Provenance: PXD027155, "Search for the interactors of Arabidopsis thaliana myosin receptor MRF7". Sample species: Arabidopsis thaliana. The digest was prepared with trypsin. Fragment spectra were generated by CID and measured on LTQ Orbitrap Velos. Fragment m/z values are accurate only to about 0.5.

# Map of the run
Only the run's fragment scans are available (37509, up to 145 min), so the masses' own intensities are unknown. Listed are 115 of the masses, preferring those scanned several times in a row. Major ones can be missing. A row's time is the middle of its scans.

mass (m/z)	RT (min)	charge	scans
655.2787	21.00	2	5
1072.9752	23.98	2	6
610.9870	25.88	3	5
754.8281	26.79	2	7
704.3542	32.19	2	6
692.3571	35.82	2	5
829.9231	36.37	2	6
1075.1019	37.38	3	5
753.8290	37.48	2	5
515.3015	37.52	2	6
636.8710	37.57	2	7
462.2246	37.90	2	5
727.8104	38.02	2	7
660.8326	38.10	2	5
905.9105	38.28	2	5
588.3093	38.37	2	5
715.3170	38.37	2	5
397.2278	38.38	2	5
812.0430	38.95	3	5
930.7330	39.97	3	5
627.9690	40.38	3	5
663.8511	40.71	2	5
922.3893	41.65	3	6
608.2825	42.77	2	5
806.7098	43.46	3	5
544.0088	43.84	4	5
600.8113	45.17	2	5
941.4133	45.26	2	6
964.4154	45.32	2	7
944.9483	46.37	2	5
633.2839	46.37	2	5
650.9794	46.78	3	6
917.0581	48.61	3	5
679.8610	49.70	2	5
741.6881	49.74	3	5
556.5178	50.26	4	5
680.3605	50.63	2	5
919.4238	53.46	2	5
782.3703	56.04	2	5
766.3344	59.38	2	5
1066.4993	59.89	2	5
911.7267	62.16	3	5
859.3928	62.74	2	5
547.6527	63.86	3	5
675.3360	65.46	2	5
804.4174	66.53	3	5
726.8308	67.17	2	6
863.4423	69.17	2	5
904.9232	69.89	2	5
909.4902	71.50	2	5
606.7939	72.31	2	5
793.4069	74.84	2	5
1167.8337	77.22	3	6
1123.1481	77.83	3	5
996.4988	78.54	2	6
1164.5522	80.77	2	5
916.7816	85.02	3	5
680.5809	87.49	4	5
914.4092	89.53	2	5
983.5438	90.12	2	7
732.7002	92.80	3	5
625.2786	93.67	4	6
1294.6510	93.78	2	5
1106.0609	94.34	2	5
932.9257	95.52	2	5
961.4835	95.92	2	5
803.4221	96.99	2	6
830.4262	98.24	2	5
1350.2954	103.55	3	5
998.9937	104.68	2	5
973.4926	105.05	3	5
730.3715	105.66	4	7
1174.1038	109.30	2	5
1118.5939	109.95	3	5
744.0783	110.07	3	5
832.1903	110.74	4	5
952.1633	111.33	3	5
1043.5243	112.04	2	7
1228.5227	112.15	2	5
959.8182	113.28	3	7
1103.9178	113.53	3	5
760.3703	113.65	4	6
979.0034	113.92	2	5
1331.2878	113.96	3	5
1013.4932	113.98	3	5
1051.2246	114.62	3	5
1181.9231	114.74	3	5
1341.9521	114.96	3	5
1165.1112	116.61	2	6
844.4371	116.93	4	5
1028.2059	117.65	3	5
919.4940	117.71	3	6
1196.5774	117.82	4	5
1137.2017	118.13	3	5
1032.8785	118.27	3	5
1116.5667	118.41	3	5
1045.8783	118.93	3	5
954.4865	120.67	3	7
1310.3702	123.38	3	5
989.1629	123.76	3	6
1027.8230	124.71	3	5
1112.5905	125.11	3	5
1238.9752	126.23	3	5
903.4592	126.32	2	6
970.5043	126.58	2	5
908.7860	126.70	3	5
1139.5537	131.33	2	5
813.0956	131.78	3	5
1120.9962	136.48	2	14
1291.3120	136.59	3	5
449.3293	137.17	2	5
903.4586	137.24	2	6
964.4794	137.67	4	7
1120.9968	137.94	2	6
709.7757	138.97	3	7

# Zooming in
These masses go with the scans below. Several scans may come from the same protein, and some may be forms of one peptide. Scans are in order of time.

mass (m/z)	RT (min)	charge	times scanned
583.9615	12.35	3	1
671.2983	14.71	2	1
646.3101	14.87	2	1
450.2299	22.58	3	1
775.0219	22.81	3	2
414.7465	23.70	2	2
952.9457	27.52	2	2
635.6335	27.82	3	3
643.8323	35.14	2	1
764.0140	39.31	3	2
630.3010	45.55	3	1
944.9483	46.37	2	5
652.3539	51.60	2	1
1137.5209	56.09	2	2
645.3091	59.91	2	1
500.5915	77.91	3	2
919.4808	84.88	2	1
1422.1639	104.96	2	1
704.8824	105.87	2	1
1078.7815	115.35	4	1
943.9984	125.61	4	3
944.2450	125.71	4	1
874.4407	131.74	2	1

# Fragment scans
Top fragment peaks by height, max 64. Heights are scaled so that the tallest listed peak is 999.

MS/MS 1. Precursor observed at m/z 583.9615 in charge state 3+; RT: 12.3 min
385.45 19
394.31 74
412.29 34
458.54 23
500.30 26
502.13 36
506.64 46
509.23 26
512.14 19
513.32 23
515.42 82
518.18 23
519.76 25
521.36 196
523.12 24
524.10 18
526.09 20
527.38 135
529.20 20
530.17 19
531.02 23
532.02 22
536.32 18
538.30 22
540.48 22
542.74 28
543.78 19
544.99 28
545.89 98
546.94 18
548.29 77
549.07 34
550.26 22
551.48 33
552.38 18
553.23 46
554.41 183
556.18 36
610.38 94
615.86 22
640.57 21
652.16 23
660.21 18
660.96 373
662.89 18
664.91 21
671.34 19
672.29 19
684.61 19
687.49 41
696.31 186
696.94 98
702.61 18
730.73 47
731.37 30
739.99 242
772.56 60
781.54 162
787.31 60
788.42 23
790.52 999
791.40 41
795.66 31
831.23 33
Top candidate: AVTSATESSEPTATNKR
Posterior probability: 0.99
From: DM2 domain-containing protein (At2g14880, A0A5S9WY68)
Peaks accounted for: 790.52 [y15^2+], 660.96 [y12^2+], 739.99 [y14^2+], 696.31 [y13^2+], 781.54 [y15-H2O^2+], 527.38 [y15^3+], 545.89 [y10^2+], 610.38 [y11^2+]

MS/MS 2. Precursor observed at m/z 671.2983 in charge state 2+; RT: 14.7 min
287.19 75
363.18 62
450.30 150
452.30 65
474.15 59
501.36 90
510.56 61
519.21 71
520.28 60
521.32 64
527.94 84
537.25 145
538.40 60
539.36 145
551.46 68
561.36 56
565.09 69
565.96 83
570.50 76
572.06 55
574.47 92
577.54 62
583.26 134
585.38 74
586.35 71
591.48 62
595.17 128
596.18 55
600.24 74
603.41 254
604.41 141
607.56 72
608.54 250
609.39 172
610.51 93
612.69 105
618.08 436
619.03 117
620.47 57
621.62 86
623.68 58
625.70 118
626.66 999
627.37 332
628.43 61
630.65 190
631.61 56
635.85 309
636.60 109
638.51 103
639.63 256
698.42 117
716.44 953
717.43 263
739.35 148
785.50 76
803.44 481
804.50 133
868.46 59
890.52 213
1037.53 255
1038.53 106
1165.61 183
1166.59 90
Top candidate: KSEEELSSM[+15.9949]QSA
Posterior probability: 0.99
From: GTD-binding domain-containing protein (At2g24140, A0A1P8AZT2)
Peaks accounted for: 716.44 [b6], 803.44 [b7], 717.43 [b6 13C], 1037.53 [b9], 603.41 [b5], 890.52 [b8], 1165.61 [b10], 739.35 [y7], 539.36 [y5], 804.50 [b7 13C], 698.42 [b6-H2O], 1038.53 [b9 13C], 1166.59 [b10 13C], 785.50 [b7-H2O], 287.19 [y3-H2O], 585.38 [b5-H2O], 452.30 [y4], 521.32 [y5-H2O], 868.46 [y8]

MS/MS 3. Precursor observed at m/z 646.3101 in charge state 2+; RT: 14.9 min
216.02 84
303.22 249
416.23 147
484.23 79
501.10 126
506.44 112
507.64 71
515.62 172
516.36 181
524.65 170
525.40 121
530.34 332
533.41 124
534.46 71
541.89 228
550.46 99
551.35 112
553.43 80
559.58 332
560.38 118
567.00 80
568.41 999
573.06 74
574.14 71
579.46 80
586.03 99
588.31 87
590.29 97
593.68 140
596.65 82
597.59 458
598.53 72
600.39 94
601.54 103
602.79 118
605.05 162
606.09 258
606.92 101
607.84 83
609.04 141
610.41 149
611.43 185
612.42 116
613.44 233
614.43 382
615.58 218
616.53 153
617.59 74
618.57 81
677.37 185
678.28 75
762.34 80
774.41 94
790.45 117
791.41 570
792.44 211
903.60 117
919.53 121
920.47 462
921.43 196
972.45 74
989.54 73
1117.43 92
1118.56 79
Top candidate: GVSQENM[+15.9949]NLQR
Posterior probability: 0.99
From: GTD-binding domain-containing protein (At2g24140, A0A1P8AZT2)
Peaks accounted for: 568.41 [y9^2+], 791.41 [y6], 920.47 [y7], 530.34 [y4], 303.22 [y2], 792.44 [y6 13C], 921.43 [y7 13C], 677.37 [y5], 416.23 [y3], 774.41 [y6-NH3], 1117.43 [b10], 762.34 [b7], 484.23 [b5-NH3], 678.28 [y5 13C], 972.45 [b9-NH3], 989.54 [b9]

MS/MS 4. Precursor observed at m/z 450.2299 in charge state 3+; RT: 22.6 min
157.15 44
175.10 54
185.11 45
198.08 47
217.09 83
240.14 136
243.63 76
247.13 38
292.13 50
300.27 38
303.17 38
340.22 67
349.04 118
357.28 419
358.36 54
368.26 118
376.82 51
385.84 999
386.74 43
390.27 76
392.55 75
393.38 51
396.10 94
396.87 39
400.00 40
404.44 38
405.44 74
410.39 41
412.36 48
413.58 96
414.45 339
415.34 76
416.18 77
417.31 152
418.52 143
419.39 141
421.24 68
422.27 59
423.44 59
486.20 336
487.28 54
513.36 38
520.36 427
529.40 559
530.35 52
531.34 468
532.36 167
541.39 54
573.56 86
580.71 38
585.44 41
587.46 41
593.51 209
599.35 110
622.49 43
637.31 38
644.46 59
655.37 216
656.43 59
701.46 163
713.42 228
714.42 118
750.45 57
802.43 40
Top candidate: YKESELIHC[+71.0371]R
Posterior probability: 0.90
From: Chlorophyll a-b binding protein 6, chloroplastic (LHCA1, Q01667)
Peaks accounted for: 529.40 [y8^2+], 520.36 [y8-H2O^2+], 486.20 [y3], 593.51 [y9^2+], 349.04 [y2], 599.35 [y4], 396.10 [y9^3+], 750.45 [b6], 487.28 [y3 13C], 292.13 [b2], 637.31 [b5]

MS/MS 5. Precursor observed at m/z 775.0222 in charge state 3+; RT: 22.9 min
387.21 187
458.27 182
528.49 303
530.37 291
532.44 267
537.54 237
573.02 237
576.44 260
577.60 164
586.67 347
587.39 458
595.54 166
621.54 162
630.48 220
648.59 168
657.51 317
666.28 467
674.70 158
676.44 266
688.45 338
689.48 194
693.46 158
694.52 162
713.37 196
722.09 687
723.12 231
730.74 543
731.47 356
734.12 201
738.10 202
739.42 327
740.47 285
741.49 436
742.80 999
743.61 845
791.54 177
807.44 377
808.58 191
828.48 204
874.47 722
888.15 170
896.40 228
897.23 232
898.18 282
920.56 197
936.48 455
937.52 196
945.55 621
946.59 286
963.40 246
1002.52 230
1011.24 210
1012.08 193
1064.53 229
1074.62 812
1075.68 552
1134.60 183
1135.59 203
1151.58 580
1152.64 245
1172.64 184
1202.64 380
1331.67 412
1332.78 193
Top candidate: C[+57.0215]NKEPAQTSGVSQENM[+31.9898]NLQR
Posterior probability: 0.90
From: GTD-binding domain-containing protein (At2g24140, A0A1P8AZT2)
Peaks accounted for: 722.09 [y19^3+], 945.55 [b17-H2O^2+], 1151.58 [y9], 936.48 [y7], 807.44 [y6], 586.67 [b11^2+], 528.49 [b10-H2O^2+], 530.37 [y4], 532.44 [b4], 676.44 [y5-NH3], 576.44 [y9^2+], 1152.64 [y9 13C], 537.54 [b10^2+], 1064.53 [y8], 896.40 [y16^2+], 630.48 [b12^2+], 1011.24 [b18^2+], 828.48 [b7], 937.52 [y7 13C], 808.58 [y6 13C], 1172.64 [b11], 1134.60 [y9-NH3], 694.52 [b13^2+], 621.54 [b12-H2O^2+], 693.46 [y5]

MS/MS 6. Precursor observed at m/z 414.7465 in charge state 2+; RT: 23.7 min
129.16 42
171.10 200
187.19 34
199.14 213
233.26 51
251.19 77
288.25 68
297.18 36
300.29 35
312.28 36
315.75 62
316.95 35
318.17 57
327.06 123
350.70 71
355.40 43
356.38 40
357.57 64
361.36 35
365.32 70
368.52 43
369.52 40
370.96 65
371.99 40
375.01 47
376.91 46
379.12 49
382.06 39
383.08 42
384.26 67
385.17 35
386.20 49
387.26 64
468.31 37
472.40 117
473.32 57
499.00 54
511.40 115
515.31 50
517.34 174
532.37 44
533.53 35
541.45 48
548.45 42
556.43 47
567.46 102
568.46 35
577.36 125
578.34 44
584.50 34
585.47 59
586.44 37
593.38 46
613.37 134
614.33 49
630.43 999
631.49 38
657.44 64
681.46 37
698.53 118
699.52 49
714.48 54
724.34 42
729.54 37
Top candidate: EKVDLPK
Posterior probability: 0.45
Runners-up: KVEDIPK (0.15)
Different peptides fit this precursor.
Peaks accounted for under the best match: 472.40 [y4 or b4], 567.46 [b5-H2O], 585.47 [b5]

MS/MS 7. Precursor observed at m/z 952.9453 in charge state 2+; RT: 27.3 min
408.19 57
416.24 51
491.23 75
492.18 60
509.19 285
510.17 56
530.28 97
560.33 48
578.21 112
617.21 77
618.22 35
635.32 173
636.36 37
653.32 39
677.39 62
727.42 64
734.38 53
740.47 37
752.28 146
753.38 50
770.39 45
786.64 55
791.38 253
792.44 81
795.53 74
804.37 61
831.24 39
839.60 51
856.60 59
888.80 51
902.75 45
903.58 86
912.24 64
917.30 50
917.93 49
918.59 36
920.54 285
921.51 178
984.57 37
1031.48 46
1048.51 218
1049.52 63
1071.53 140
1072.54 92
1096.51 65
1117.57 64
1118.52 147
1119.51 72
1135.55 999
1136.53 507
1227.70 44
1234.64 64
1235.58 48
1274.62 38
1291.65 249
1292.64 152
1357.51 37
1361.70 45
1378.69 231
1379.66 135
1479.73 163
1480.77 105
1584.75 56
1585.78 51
Against scan 3, the neutral mass is about 613.27 Da heavier. The peaks in common include that scan's y3, y4, y5, y6 and y7.
Top candidate: EPAQTSGVSQENM[+15.9949]NLQR
Posterior probability: 0.99
From: GTD-binding domain-containing protein (At2g24140, A0A1P8AZT2)
Peaks accounted for: 1135.55 [y9], 1136.53 [y9 13C], 509.19 [b5-H2O], 920.54 [y7], 791.38 [y6], 1291.65 [y11], 1378.69 [y12], 1048.51 [y8], 921.51 [y7 13C], 1479.73 [y13], 1292.64 [y11 13C], 1118.52 [y9-NH3], 752.28 [b8-H2O], 1379.66 [y12 13C], 1480.77 [y13 13C], 530.28 [y4], 792.44 [y6 13C], 1119.51 [y9-NH3 13C], 1096.51 [b11-H2O], 1234.64 [y10], 1117.57 [y9-H2O], 1049.52 [y8 13C], 677.39 [y5], 804.37 [y14^2+], 408.19 [b4-H2O], 1584.75 [b15-H2O], 416.24 [y3], 1235.58 [y10 13C], 1031.48 [y8-NH3], 1361.70 [y12-NH3], 770.39 [b8], 653.32 [b7-H2O], 1274.62 [y11-NH3], 1357.51 [b13-H2O], 740.47 [y13^2+]

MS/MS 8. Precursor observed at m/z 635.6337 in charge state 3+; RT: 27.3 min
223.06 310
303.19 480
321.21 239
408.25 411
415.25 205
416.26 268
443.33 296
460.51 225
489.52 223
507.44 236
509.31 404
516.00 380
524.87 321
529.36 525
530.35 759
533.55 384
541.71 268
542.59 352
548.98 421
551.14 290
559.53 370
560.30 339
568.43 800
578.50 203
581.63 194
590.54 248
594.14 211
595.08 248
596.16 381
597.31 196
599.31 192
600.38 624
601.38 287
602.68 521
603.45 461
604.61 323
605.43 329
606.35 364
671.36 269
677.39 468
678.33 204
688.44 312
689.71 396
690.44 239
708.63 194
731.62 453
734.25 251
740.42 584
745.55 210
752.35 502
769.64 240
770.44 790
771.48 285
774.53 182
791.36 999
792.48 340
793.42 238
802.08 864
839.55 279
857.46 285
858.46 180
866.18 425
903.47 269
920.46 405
Same neutral mass as scan 7, in a different charge state and at about the same time. Recurring here: scan 7's b8, y3, y4, y5, y6, y7 and y13^2+.
Top candidate: EPAQTSGVSQENM[+15.9949]NLQR
Posterior probability: 0.99
From: GTD-binding domain-containing protein (At2g24140, A0A1P8AZT2)
Peaks accounted for: 791.36 [y6], 802.08 [b15^2+], 568.43 [y9^2+], 770.44 [b8], 530.35 [y4], 740.42 [y13^2+], 303.19 [y2], 677.39 [y5], 866.18 [b16^2+], 408.25 [b4-H2O], 920.46 [y7], 509.31 [b5-H2O], 689.71 [y12^2+], 792.48 [y6 13C], 524.87 [y8^2+], 688.44 [b13^2+], 857.46 [b9], 771.48 [b8 13C], 671.36 [b7], 903.47 [y7-NH3], 416.26 [y3], 745.55 [b14^2+], 678.33 [y5 13C], 858.46 [b9 13C]

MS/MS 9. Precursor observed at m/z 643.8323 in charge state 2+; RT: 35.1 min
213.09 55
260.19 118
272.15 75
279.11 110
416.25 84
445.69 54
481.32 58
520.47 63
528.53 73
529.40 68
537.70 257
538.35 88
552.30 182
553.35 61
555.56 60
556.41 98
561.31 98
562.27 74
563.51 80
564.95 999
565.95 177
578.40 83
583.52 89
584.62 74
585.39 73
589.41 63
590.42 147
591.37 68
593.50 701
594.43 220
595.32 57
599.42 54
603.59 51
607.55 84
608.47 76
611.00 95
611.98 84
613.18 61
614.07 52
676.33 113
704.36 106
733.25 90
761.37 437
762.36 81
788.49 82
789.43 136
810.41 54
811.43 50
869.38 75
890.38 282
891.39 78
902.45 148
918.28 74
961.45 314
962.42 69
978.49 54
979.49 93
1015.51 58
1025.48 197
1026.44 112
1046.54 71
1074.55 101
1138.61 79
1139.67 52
Top candidate: VLIAEGNC[+71.0371]GSPR
Posterior probability: 0.90
From: Glucose-6-phosphate isomerase 1, chloroplastic (PGI1, Q8H103)
Peaks accounted for: 761.37 [y7], 961.45 [y9], 890.38 [y8], 537.70 [y10^2+], 590.42 [y5], 704.36 [y6], 1074.55 [y10], 583.52 [b6], 416.25 [y4], 762.36 [y7 13C], 891.39 [y8 13C], 272.15 [y2], 962.42 [y9 13C], 591.37 [y5 13C], 1015.51 [b10], 481.32 [y9^2+], 213.09 [b2], 445.69 [y8^2+]

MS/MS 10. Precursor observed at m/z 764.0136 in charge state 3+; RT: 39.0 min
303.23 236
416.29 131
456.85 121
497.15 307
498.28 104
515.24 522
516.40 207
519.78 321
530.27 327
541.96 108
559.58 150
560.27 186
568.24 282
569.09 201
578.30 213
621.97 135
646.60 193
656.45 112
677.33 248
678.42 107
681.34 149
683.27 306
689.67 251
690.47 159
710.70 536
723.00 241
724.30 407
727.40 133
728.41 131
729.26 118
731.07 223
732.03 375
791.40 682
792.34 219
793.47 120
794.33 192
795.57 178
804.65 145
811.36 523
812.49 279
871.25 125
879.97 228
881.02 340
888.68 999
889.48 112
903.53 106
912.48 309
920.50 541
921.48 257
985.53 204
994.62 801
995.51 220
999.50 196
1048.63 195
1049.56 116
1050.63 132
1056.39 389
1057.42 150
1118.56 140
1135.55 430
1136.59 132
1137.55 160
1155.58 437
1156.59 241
Against scan 8, the neutral mass is about 385.14 Da heavier. The peaks in common include scan 8's y2, y3, y4, y5, y6, y7 and y9^2+. Shifted by that mass, divided by the ion's charge: scan 8's b7 to 1056.39 (b10 here), b8 to 1155.58 (b11 here), b13^2+ to 881.02 (b16^2+ here), b15^2+ to 994.62 (b18^2+ here).
Top candidate: C[+57.0215]N[-17.0265]KEPAQTSGVSQENM[+15.9949]NLQR
Posterior probability: 0.55
From: GTD-binding domain-containing protein (At2g24140, A0A1P8AZT2), if the peptide is right
Peaks accounted for: 888.68 [y16^2+], 994.62 [b18^2+], 791.40 [y6], 920.50 [y7], 710.70 [y19^3+], 811.36 [b7], 515.24 [b4], 1155.58 [b11], 1135.55 [y9], 1056.39 [b10], 881.02 [b16^2+], 530.27 [y4], 519.78 [b10-H2O^2+], 912.48 [b8], 497.15 [b4-H2O], 683.27 [b6], 568.24 [y9^2+], 812.49 [b7 13C], 921.48 [y7 13C], 677.33 [y5], 1156.59 [b11 13C], 303.23 [y2], 792.34 [y6 13C], 578.30 [b11^2+], 516.40 [b4 13C], 985.53 [b18-H2O^2+], 999.50 [b9], 1048.63 [y8], 646.60 [y11^2+], 794.33 [b7-NH3], 1137.55 [b11-H2O], 1057.42 [b10 13C], 804.65 [y14^2+], 1118.56 [y9-NH3], 621.97 [b12^2+], 1136.59 [y9 13C], 416.29 [y3], 456.85 [b8^2+], 1049.56 [y8 13C], 678.42 [y5 13C], 498.28 [b4-H2O 13C]

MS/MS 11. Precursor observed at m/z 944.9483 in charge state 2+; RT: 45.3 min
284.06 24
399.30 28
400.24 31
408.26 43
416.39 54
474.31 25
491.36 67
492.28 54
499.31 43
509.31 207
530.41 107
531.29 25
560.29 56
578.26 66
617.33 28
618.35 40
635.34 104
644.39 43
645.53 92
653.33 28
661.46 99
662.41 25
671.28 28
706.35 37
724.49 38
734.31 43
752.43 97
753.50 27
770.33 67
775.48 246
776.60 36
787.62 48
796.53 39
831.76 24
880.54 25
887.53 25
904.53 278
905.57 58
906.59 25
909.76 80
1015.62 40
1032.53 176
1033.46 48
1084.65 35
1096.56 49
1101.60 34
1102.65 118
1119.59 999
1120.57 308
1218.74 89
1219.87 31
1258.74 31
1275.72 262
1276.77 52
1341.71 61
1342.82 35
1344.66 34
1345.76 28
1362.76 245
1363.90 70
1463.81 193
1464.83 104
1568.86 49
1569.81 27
Relative to scan 7, this peptide measures about 15.99 Da lighter. Shared peaks include that scan's b8, y3 and y4. Moved by the same mass: that scan's y5 to 661.46, y6 to 775.48, y7 to 904.53, y8 to 1032.53, y9 to 1119.59.
Top candidate: EPAQTSGVSQENMNLQR
Posterior probability: 0.99
From: GTD-binding domain-containing protein (At2g24140, A0A1P8AZT2)
Peaks accounted for: 1119.59 [y9], 1120.57 [y9 13C], 904.53 [y7], 1275.72 [y11], 775.48 [y6], 1362.76 [y12], 509.31 [b5-H2O], 1463.81 [y13], 1032.53 [y8], 1102.65 [y9-NH3], 530.41 [y4], 1464.83 [y13 13C], 661.46 [y5], 752.43 [b8-H2O], 1218.74 [y10], 1363.90 [y12 13C], 770.33 [b8], 1341.71 [b13-H2O], 905.57 [y7 13C], 416.39 [y3], 1276.77 [y11 13C], 1096.56 [b11-H2O], 1568.86 [b15-H2O], 1033.46 [y8 13C], 408.26 [b4-H2O], 644.39 [y5-NH3], 499.31 [a5], 1015.62 [y8-NH3], 796.53 [y14^2+], 776.60 [y6 13C], 1342.82 [b13-H2O 13C], 1101.60 [y9-H2O], 1344.66 [y12-H2O], 1258.74 [y11-NH3], 1219.87 [y10 13C], 399.30 [y3-NH3], 653.33 [b7-H2O], 671.28 [b7], 531.29 [y4 13C], 880.54 [y16^2+], 887.53 [y7-NH3], 662.41 [y5 13C]

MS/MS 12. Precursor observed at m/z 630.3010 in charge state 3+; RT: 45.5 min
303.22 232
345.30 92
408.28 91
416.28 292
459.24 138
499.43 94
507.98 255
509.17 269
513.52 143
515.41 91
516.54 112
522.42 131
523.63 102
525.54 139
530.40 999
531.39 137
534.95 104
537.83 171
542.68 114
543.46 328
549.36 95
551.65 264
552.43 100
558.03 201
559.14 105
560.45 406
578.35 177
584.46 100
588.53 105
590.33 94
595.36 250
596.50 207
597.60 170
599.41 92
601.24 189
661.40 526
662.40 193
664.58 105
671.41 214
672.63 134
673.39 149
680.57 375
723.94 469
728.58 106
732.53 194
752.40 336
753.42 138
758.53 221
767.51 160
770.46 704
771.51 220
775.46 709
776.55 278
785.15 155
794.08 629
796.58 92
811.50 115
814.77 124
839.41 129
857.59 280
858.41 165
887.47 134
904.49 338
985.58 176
The same neutral mass as scan 11, in a different charge state and at about the same time. Recurring here: scan 11's b7, b8, y3, y4, y5, y6, y7 and y14^2+.
Top candidate: EPAQTSGVSQENMNLQR
Posterior probability: 0.99
From: GTD-binding domain-containing protein (At2g24140, A0A1P8AZT2)
Peaks accounted for: 530.40 [y4], 775.46 [y6], 770.46 [b8], 794.08 [b15^2+], 661.40 [y5], 560.45 [y9^2+], 680.57 [b13^2+], 904.49 [y7], 752.40 [b8-H2O], 416.28 [y3], 776.55 [y6 13C], 303.22 [y2], 771.51 [b8 13C], 671.41 [b7], 558.03 [b11^2+], 732.53 [y13^2+], 662.40 [y5 13C], 985.58 [b10], 753.42 [b8-H2O 13C], 531.39 [y4 13C], 887.47 [y7-NH3], 839.41 [b9-H2O], 796.58 [y14^2+], 408.28 [b4-H2O]

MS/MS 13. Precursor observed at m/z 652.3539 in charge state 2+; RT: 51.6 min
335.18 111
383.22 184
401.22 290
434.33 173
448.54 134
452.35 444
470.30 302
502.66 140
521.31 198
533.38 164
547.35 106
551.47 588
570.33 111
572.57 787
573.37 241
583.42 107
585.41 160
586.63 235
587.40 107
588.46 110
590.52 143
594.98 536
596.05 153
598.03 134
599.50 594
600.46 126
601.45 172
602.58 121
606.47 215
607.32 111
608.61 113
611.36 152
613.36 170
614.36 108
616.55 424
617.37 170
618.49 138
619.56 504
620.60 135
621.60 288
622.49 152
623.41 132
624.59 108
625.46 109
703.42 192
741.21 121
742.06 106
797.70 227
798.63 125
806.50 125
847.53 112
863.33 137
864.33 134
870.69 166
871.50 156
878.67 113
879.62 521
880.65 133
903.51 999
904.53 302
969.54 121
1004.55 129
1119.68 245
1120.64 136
Top candidate: none found

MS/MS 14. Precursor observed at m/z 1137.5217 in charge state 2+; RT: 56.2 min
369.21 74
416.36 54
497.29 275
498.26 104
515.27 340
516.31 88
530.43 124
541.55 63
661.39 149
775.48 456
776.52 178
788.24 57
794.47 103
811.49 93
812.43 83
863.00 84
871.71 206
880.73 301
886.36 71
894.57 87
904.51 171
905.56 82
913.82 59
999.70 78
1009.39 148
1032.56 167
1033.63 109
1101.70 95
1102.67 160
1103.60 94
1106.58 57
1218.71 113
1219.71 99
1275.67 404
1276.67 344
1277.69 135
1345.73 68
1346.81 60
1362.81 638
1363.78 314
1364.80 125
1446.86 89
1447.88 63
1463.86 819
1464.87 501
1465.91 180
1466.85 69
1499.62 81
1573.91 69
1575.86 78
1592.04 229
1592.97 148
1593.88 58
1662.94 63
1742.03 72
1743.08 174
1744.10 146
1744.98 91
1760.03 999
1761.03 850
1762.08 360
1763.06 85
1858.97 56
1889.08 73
Against scan 11, the neutral mass is about 385.15 Da heavier. Recurring here: scan 11's y6, y7, y8, y10, y11, y12, y13 and y16^2+.
Top candidate: C[+57.0215]N[-17.0265]KEPAQTSGVSQENMNLQR
Posterior probability: 0.90
From: GTD-binding domain-containing protein (At2g24140, A0A1P8AZT2)
Peaks accounted for: 1760.03 [y16], 1761.03 [y16 13C], 1463.86 [y13], 1362.81 [y12], 1464.87 [y13 13C], 775.48 [y6], 1275.67 [y11], 1276.67 [y11 13C], 515.27 [b4], 1363.78 [y12 13C], 880.73 [y16^2+], 497.29 [b4-H2O], 871.71 [y16-H2O^2+], 776.52 [y6 13C], 904.51 [y7], 1032.56 [y8], 1102.67 [y9-NH3], 661.39 [y5], 1009.39 [y18^2+], 530.43 [y4], 1218.71 [y10], 1033.63 [y8 13C], 794.47 [b7-NH3], 1219.71 [y10 13C], 1103.60 [y9-NH3 13C], 811.49 [b7], 516.31 [b4 13C], 894.57 [b8-H2O], 905.56 [y7 13C], 1499.62 [b14], 999.70 [b9], 369.21 [b3-NH3], 1889.08 [y17], 1742.03 [y16-H2O], 886.36 [y7-H2O], 1573.91 [y14-H2O], 1345.73 [y12-NH3], 1662.94 [y15], 1346.81 [y12-NH3 13C], 1858.97 [b17], 416.36 [y3]

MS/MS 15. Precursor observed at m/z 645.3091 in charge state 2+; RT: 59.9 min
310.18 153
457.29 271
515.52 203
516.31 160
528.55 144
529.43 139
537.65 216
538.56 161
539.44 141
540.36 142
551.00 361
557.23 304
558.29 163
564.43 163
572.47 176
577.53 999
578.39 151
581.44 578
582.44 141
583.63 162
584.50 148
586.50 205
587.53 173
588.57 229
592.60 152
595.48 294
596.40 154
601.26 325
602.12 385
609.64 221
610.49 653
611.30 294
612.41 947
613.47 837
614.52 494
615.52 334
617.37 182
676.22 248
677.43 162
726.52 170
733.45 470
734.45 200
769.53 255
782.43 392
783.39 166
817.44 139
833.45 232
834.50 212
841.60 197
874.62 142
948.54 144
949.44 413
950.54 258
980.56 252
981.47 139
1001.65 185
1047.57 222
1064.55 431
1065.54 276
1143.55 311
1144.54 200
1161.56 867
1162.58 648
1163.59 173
Top candidate: KPDTDFEFYK
Posterior probability: 0.99
From: 26S proteasome regulatory subunit 6B homolog (RPT3, Q9SEI4)
Peaks accounted for: 1161.56 [y9], 1162.58 [y9 13C], 581.44 [y9^2+], 733.45 [y5], 1064.55 [y8], 949.44 [y7], 1143.55 [b9], 557.23 [b5], 1065.54 [y8 13C], 457.29 [y3], 950.54 [y7 13C], 980.56 [b8], 833.45 [b7], 734.45 [y5 13C], 572.47 [b9^2+ or y9-H2O^2+], 310.18 [y2], 540.36 [b5-NH3], 981.47 [b8 13C]

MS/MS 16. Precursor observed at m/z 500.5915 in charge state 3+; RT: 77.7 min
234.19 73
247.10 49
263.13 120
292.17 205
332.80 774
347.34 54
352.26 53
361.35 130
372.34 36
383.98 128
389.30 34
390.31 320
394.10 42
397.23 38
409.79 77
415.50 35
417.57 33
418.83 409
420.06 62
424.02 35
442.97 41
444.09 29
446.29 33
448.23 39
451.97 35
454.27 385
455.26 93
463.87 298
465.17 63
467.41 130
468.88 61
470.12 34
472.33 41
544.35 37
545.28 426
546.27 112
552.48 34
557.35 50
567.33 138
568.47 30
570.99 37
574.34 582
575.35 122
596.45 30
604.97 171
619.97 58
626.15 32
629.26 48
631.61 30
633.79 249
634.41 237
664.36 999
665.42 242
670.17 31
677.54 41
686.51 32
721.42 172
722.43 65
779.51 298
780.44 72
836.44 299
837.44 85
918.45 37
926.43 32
Top candidate: KYPGGAFDPLGYSK
Posterior probability: 0.99
From: Chlorophyll a-b binding protein 6, chloroplastic (LHCA1, Q01667)
Peaks accounted for: 664.36 [y6], 332.80 [y6^2+], 574.34 [b6], 418.83 [b8^2+], 454.27 [y4], 390.31 [y7^2+], 836.44 [b8], 779.51 [y7], 463.87 [y8^2+], 633.79 [b12^2+], 665.42 [y6 13C], 292.17 [b2], 721.42 [b7], 604.97 [y12^2+], 567.33 [y5], 361.35 [b7^2+ or a3], 467.41 [b9^2+], 575.35 [b6 13C], 455.26 [y4 13C], 837.44 [b8 13C], 234.19 [y2], 780.44 [y7 13C], 722.43 [b7 13C], 557.35 [b6-NH3], 397.23 [y3], 389.30 [b3], 552.48 [b11^2+], 446.29 [b4], 686.51 [y13^2+], 926.43 [y8], 568.47 [y5 13C]

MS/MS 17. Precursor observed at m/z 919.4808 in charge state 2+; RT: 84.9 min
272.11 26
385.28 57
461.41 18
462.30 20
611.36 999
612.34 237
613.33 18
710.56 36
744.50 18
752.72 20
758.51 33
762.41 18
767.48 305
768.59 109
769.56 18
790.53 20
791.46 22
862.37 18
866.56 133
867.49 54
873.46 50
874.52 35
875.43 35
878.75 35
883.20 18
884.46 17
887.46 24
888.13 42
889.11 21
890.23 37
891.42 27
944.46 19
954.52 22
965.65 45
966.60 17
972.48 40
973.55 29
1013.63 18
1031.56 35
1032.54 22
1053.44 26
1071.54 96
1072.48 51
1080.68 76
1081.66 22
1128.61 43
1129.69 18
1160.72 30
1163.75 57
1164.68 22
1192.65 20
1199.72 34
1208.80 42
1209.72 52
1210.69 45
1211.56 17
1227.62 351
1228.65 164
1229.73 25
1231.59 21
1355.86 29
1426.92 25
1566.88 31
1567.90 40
Top candidate: PVSQAM[+15.9949]QDVVGVPEIPR
Posterior probability: 0.99
From: a variant or close relative of DM2 domain-containing protein (At2g14880, A0A5S9WY68)
Peaks accounted for: 611.36 [y5], 1227.62 [b12], 767.48 [y7], 1228.65 [b12 13C], 866.56 [y8], 768.59 [y7 13C], 1071.54 [b10], 1080.68 [y10], 385.28 [y3], 867.49 [y8 13C], 1209.72 [b12-H2O], 1072.48 [b10 13C], 873.46 [b8], 965.65 [y9], 1128.61 [b11], 1208.80 [y11], 972.48 [b9], 710.56 [y6], 874.52 [b8 13C], 1199.72 [a12], 758.51 [b7], 1566.88 [b15], 973.55 [b9 13C], 1355.86 [y12], 272.11 [y2], 1426.92 [y13], 954.52 [b9-H2O], 1081.66 [y10 13C], 1129.69 [b11 13C], 966.60 [y9 13C]

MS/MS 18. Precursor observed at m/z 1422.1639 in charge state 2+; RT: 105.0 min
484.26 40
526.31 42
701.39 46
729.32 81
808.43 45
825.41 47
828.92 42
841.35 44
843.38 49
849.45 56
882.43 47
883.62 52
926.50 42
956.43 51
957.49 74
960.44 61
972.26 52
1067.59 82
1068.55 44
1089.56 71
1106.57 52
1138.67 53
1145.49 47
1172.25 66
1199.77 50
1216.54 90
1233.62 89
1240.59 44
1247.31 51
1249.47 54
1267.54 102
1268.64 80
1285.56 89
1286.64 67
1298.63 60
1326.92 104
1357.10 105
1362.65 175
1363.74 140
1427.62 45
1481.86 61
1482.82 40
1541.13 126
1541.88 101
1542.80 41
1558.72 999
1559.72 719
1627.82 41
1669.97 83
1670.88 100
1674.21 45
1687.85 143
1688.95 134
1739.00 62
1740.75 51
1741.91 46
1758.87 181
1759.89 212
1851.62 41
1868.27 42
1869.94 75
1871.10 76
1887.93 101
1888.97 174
Top candidate: SDDLAGGLNIEAEPVEQQEENTKDEL
Posterior probability: 0.90
From: Endoplasmin homolog (HSP90-7, Q9STX5)
Peaks accounted for: 1558.72 [y13], 1559.72 [y13 13C], 1759.89 [y15 13C], 1758.87 [y15], 1362.65 [y11], 1687.85 [y14], 1363.74 [y11 13C], 1688.95 [y14 13C], 1267.54 [b13-H2O], 1887.93 [y16], 1670.88 [y14-NH3], 1216.54 [y10-NH3], 1233.62 [y10], 1285.56 [b13], 1067.59 [b11-H2O], 729.32 [b8], 1871.10 [y16-H2O 13C], 1869.94 [y16-H2O], 1286.64 [b13 13C], 1739.00 [b17], 1481.86 [b15], 960.44 [y8-NH3], 1138.67 [b12-H2O], 1740.75 [y15-H2O], 956.43 [b10], 843.38 [b9], 825.41 [b9-H2O], 484.26 [b5-H2O], 1482.82 [b15 13C]

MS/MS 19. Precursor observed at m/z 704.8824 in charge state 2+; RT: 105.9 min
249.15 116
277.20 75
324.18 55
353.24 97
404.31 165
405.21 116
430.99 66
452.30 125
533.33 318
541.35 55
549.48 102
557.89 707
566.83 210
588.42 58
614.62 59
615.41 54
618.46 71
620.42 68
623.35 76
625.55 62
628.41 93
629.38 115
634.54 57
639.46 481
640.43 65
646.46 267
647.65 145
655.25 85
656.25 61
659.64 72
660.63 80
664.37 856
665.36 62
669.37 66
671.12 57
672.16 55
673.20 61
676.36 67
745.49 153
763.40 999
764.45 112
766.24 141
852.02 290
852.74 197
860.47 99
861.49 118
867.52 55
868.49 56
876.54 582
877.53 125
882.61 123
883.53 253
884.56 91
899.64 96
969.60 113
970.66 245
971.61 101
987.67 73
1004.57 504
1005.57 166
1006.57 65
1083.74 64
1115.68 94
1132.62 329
Top candidate: YLQQLVMESLGK
Posterior probability: 0.99
From: Glucose-6-phosphate isomerase 1, chloroplastic (PGI1, Q8H103)
Peaks accounted for: 763.40 [y7], 664.37 [y6], 557.89 [y10-H2O^2+], 876.54 [y8], 1004.57 [y9], 1132.62 [y10], 533.33 [y5 or b4], 646.46 [b5], 566.83 [y10^2+], 1005.57 [b8], 404.31 [y4], 745.49 [b6], 647.65 [b5 13C], 877.53 [y8 13C], 249.15 [a2], 629.38 [b5-NH3], 764.45 [y7 13C], 1115.68 [y10-NH3], 628.41 [b5-H2O], 623.35 [y11^2+], 277.20 [b2], 618.46 [a5], 1006.57 [b8 13C], 665.36 [y6 13C]

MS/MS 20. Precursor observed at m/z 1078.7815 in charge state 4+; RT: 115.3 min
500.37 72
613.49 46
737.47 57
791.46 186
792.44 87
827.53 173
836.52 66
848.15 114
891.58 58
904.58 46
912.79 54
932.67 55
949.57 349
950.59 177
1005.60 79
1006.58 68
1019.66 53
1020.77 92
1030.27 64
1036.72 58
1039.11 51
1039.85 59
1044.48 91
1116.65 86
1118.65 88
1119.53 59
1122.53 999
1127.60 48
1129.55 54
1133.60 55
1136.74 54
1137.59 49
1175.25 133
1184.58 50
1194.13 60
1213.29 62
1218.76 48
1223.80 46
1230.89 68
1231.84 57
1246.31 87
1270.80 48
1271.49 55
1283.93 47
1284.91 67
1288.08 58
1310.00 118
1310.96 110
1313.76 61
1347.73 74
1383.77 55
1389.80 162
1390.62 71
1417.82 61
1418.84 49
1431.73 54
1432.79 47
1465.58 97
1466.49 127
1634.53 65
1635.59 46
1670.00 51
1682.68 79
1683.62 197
Top candidate: no reliable match

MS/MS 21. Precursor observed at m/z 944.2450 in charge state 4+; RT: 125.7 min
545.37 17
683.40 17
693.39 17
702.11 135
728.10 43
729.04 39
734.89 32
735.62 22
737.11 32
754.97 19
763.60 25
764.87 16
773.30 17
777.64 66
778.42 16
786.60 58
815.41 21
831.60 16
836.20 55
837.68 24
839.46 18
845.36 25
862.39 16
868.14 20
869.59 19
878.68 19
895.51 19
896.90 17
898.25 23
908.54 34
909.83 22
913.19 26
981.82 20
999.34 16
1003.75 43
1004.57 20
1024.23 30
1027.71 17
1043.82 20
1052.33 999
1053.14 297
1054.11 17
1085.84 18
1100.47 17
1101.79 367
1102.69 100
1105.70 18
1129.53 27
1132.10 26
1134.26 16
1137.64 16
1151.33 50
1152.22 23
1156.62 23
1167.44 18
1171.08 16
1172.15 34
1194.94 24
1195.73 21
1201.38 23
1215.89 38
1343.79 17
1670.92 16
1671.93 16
Top candidate: LFEEALKDPLNDSVVPDGYQEYLRPVLQQ[+0.9840]QLR
Posterior probability: 0.20
Runners-up: LFEEALKDPLNDSVVPDGYQEYLRPVLQQQ[+0.9840]LR (0.20); LFEEALKDPLN[+0.9840]DSVVPDGYQEYLRPVLQQQLR (0.15); LFEEALKDPLNDSVVPDGYQ[+0.9840]EYLRPVLQQQLR (0.15)
The fragments leave the site open.
From: Peroxisomal acyl-coenzyme A oxidase 1 (ACX1, O65202), if the peptide is right
Peaks accounted for under the best match: 1052.33 [b19^2+ or y17^2+], 1101.79 [y18^2+], 702.11 [y17^3+], 737.11 [b13^2+], 1156.62 [b10]

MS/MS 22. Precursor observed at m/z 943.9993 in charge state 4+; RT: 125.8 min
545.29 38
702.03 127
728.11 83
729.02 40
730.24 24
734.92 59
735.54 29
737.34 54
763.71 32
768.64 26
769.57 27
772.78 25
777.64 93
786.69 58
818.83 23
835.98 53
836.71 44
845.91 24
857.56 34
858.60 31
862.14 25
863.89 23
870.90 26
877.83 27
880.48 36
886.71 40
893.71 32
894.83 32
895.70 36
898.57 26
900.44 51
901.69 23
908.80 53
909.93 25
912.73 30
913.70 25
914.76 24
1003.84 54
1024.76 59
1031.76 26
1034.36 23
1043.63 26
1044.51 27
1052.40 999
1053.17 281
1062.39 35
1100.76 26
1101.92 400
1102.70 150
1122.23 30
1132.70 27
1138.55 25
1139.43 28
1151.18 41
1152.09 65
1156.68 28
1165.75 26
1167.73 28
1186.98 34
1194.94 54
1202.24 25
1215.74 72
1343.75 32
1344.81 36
Top candidate: LFEEALKDPLNDSVVPDGYQEYLRPVLQQQLR
Posterior probability: 0.90
From: Peroxisomal acyl-coenzyme A oxidase 1 (ACX1, O65202)
Peaks accounted for: 1052.40 [y17^2+ or b19^2+], 1101.92 [y18^2+], 702.03 [y17^3+], 777.64 [b14-H2O^2+], 728.11 [b13-H2O^2+], 1151.18 [y19^2+], 1156.68 [b10]

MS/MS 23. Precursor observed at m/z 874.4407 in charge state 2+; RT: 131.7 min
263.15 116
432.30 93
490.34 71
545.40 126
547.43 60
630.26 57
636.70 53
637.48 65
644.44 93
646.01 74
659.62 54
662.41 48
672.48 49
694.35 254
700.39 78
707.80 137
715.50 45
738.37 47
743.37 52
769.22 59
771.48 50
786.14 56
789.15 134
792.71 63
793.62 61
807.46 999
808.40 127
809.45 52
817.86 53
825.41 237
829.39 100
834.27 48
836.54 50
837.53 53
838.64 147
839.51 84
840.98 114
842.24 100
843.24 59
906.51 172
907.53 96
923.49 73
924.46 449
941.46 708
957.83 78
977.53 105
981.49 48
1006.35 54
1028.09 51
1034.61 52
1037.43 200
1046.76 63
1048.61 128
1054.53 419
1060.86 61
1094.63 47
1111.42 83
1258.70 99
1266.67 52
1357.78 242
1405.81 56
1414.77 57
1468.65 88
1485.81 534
Top candidate: NEVNNEAAVLGFVGAPF
Posterior probability: 0.99
From: Uroporphyrinogen decarboxylase 2, chloroplastic (HEME2, O22886)
Peaks accounted for: 807.46 [y8], 941.46 [b9], 1485.81 [b15], 924.46 [b9-NH3], 1054.53 [b10], 694.35 [y7], 1357.78 [b13], 825.41 [b8-NH3], 1037.43 [b10-NH3], 906.51 [y9], 1048.61 [y11], 808.40 [y8 13C], 263.15 [y2], 977.53 [y10], 842.24 [b8], 1258.70 [b12], 907.53 [y9 13C], 1468.65 [b15-NH3], 1111.42 [b11], 700.39 [b6], 923.49 [b9-H2O], 490.34 [y5], 637.48 [y6], 843.24 [b8 13C], 1414.77 [b14], 1405.81 [y14], 743.37 [a7], 771.48 [b7], 1094.63 [b11-NH3]

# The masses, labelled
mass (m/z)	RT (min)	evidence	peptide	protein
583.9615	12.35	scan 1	AVTSATESSEPTATNKR	DM2 domain-containing protein (A0A5S9WY68)
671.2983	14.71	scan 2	KSEEELSSM[+15.9949]QSA	GTD-binding domain-containing protein (A0A1P8AZT2)
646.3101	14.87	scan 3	GVSQENM[+15.9949]NLQR	GTD-binding domain-containing protein (A0A1P8AZT2)
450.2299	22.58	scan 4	YKESELIHC[+71.0371]R	LHCA1
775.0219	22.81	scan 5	C[+57.0215]NKEPAQTSGVSQENM[+31.9898]NLQR	GTD-binding domain-containing protein (A0A1P8AZT2)
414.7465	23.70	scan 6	EKVDLPK (only a guess)	-
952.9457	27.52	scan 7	EPAQTSGVSQENM[+15.9949]NLQR	GTD-binding domain-containing protein (A0A1P8AZT2)
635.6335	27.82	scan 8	EPAQTSGVSQENM[+15.9949]NLQR	GTD-binding domain-containing protein (A0A1P8AZT2)
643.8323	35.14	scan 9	VLIAEGNC[+71.0371]GSPR	PGI1
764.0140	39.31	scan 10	C[+57.0215]N[-17.0265]KEPAQTSGVSQENM[+15.9949]NLQR (uncertain)	GTD-binding domain-containing protein (A0A1P8AZT2), if the peptide is right
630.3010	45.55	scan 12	EPAQTSGVSQENMNLQR	GTD-binding domain-containing protein (A0A1P8AZT2)
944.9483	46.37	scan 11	EPAQTSGVSQENMNLQR	GTD-binding domain-containing protein (A0A1P8AZT2)
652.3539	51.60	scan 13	unlabelled	-
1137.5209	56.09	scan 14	C[+57.0215]N[-17.0265]KEPAQTSGVSQENMNLQR	GTD-binding domain-containing protein (A0A1P8AZT2)
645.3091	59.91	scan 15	KPDTDFEFYK	RPT3
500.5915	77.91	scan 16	KYPGGAFDPLGYSK	LHCA1
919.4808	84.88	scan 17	PVSQAM[+15.9949]QDVVGVPEIPR	a variant or close relative of DM2 domain-containing protein (A0A5S9WY68)
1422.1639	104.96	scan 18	SDDLAGGLNIEAEPVEQQEENTKDEL	HSP90-7
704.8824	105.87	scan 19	YLQQLVMESLGK	PGI1
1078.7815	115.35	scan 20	unlabelled	-
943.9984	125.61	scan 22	LFEEALKDPLNDSVVPDGYQEYLRPVLQQQLR	ACX1
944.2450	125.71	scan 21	LFEEALKDPLNDSVVPDGYQEYLRPVLQQ[+0.9840]QLR (only a guess)	ACX1, if the peptide is right
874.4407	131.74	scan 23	NEVNNEAAVLGFVGAPF	HEME2

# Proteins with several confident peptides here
- Scans 1 and 17: 2 peptides of DM2 domain-containing protein (At2g14880, A0A5S9WY68) or of its close relatives.
- Scans 2, 3, 5, 7, 8, 11, 12 and 14: 4 peptides of GTD-binding domain-containing protein (At2g24140, A0A1P8AZT2). These scans cover residues 273-304 of its 324 residues. Scan 10 may belong here too.
- Scans 4 and 16: 2 peptides of Chlorophyll a-b binding protein 6, chloroplastic (LHCA1, Q01667). These scans cover residues 83-92 and 166-179 of its 241 residues.
- Scans 9 and 19: 2 peptides of Glucose-6-phosphate isomerase 1, chloroplastic (PGI1, Q8H103). These scans cover residues 385-396 and 586-597 of its 613 residues.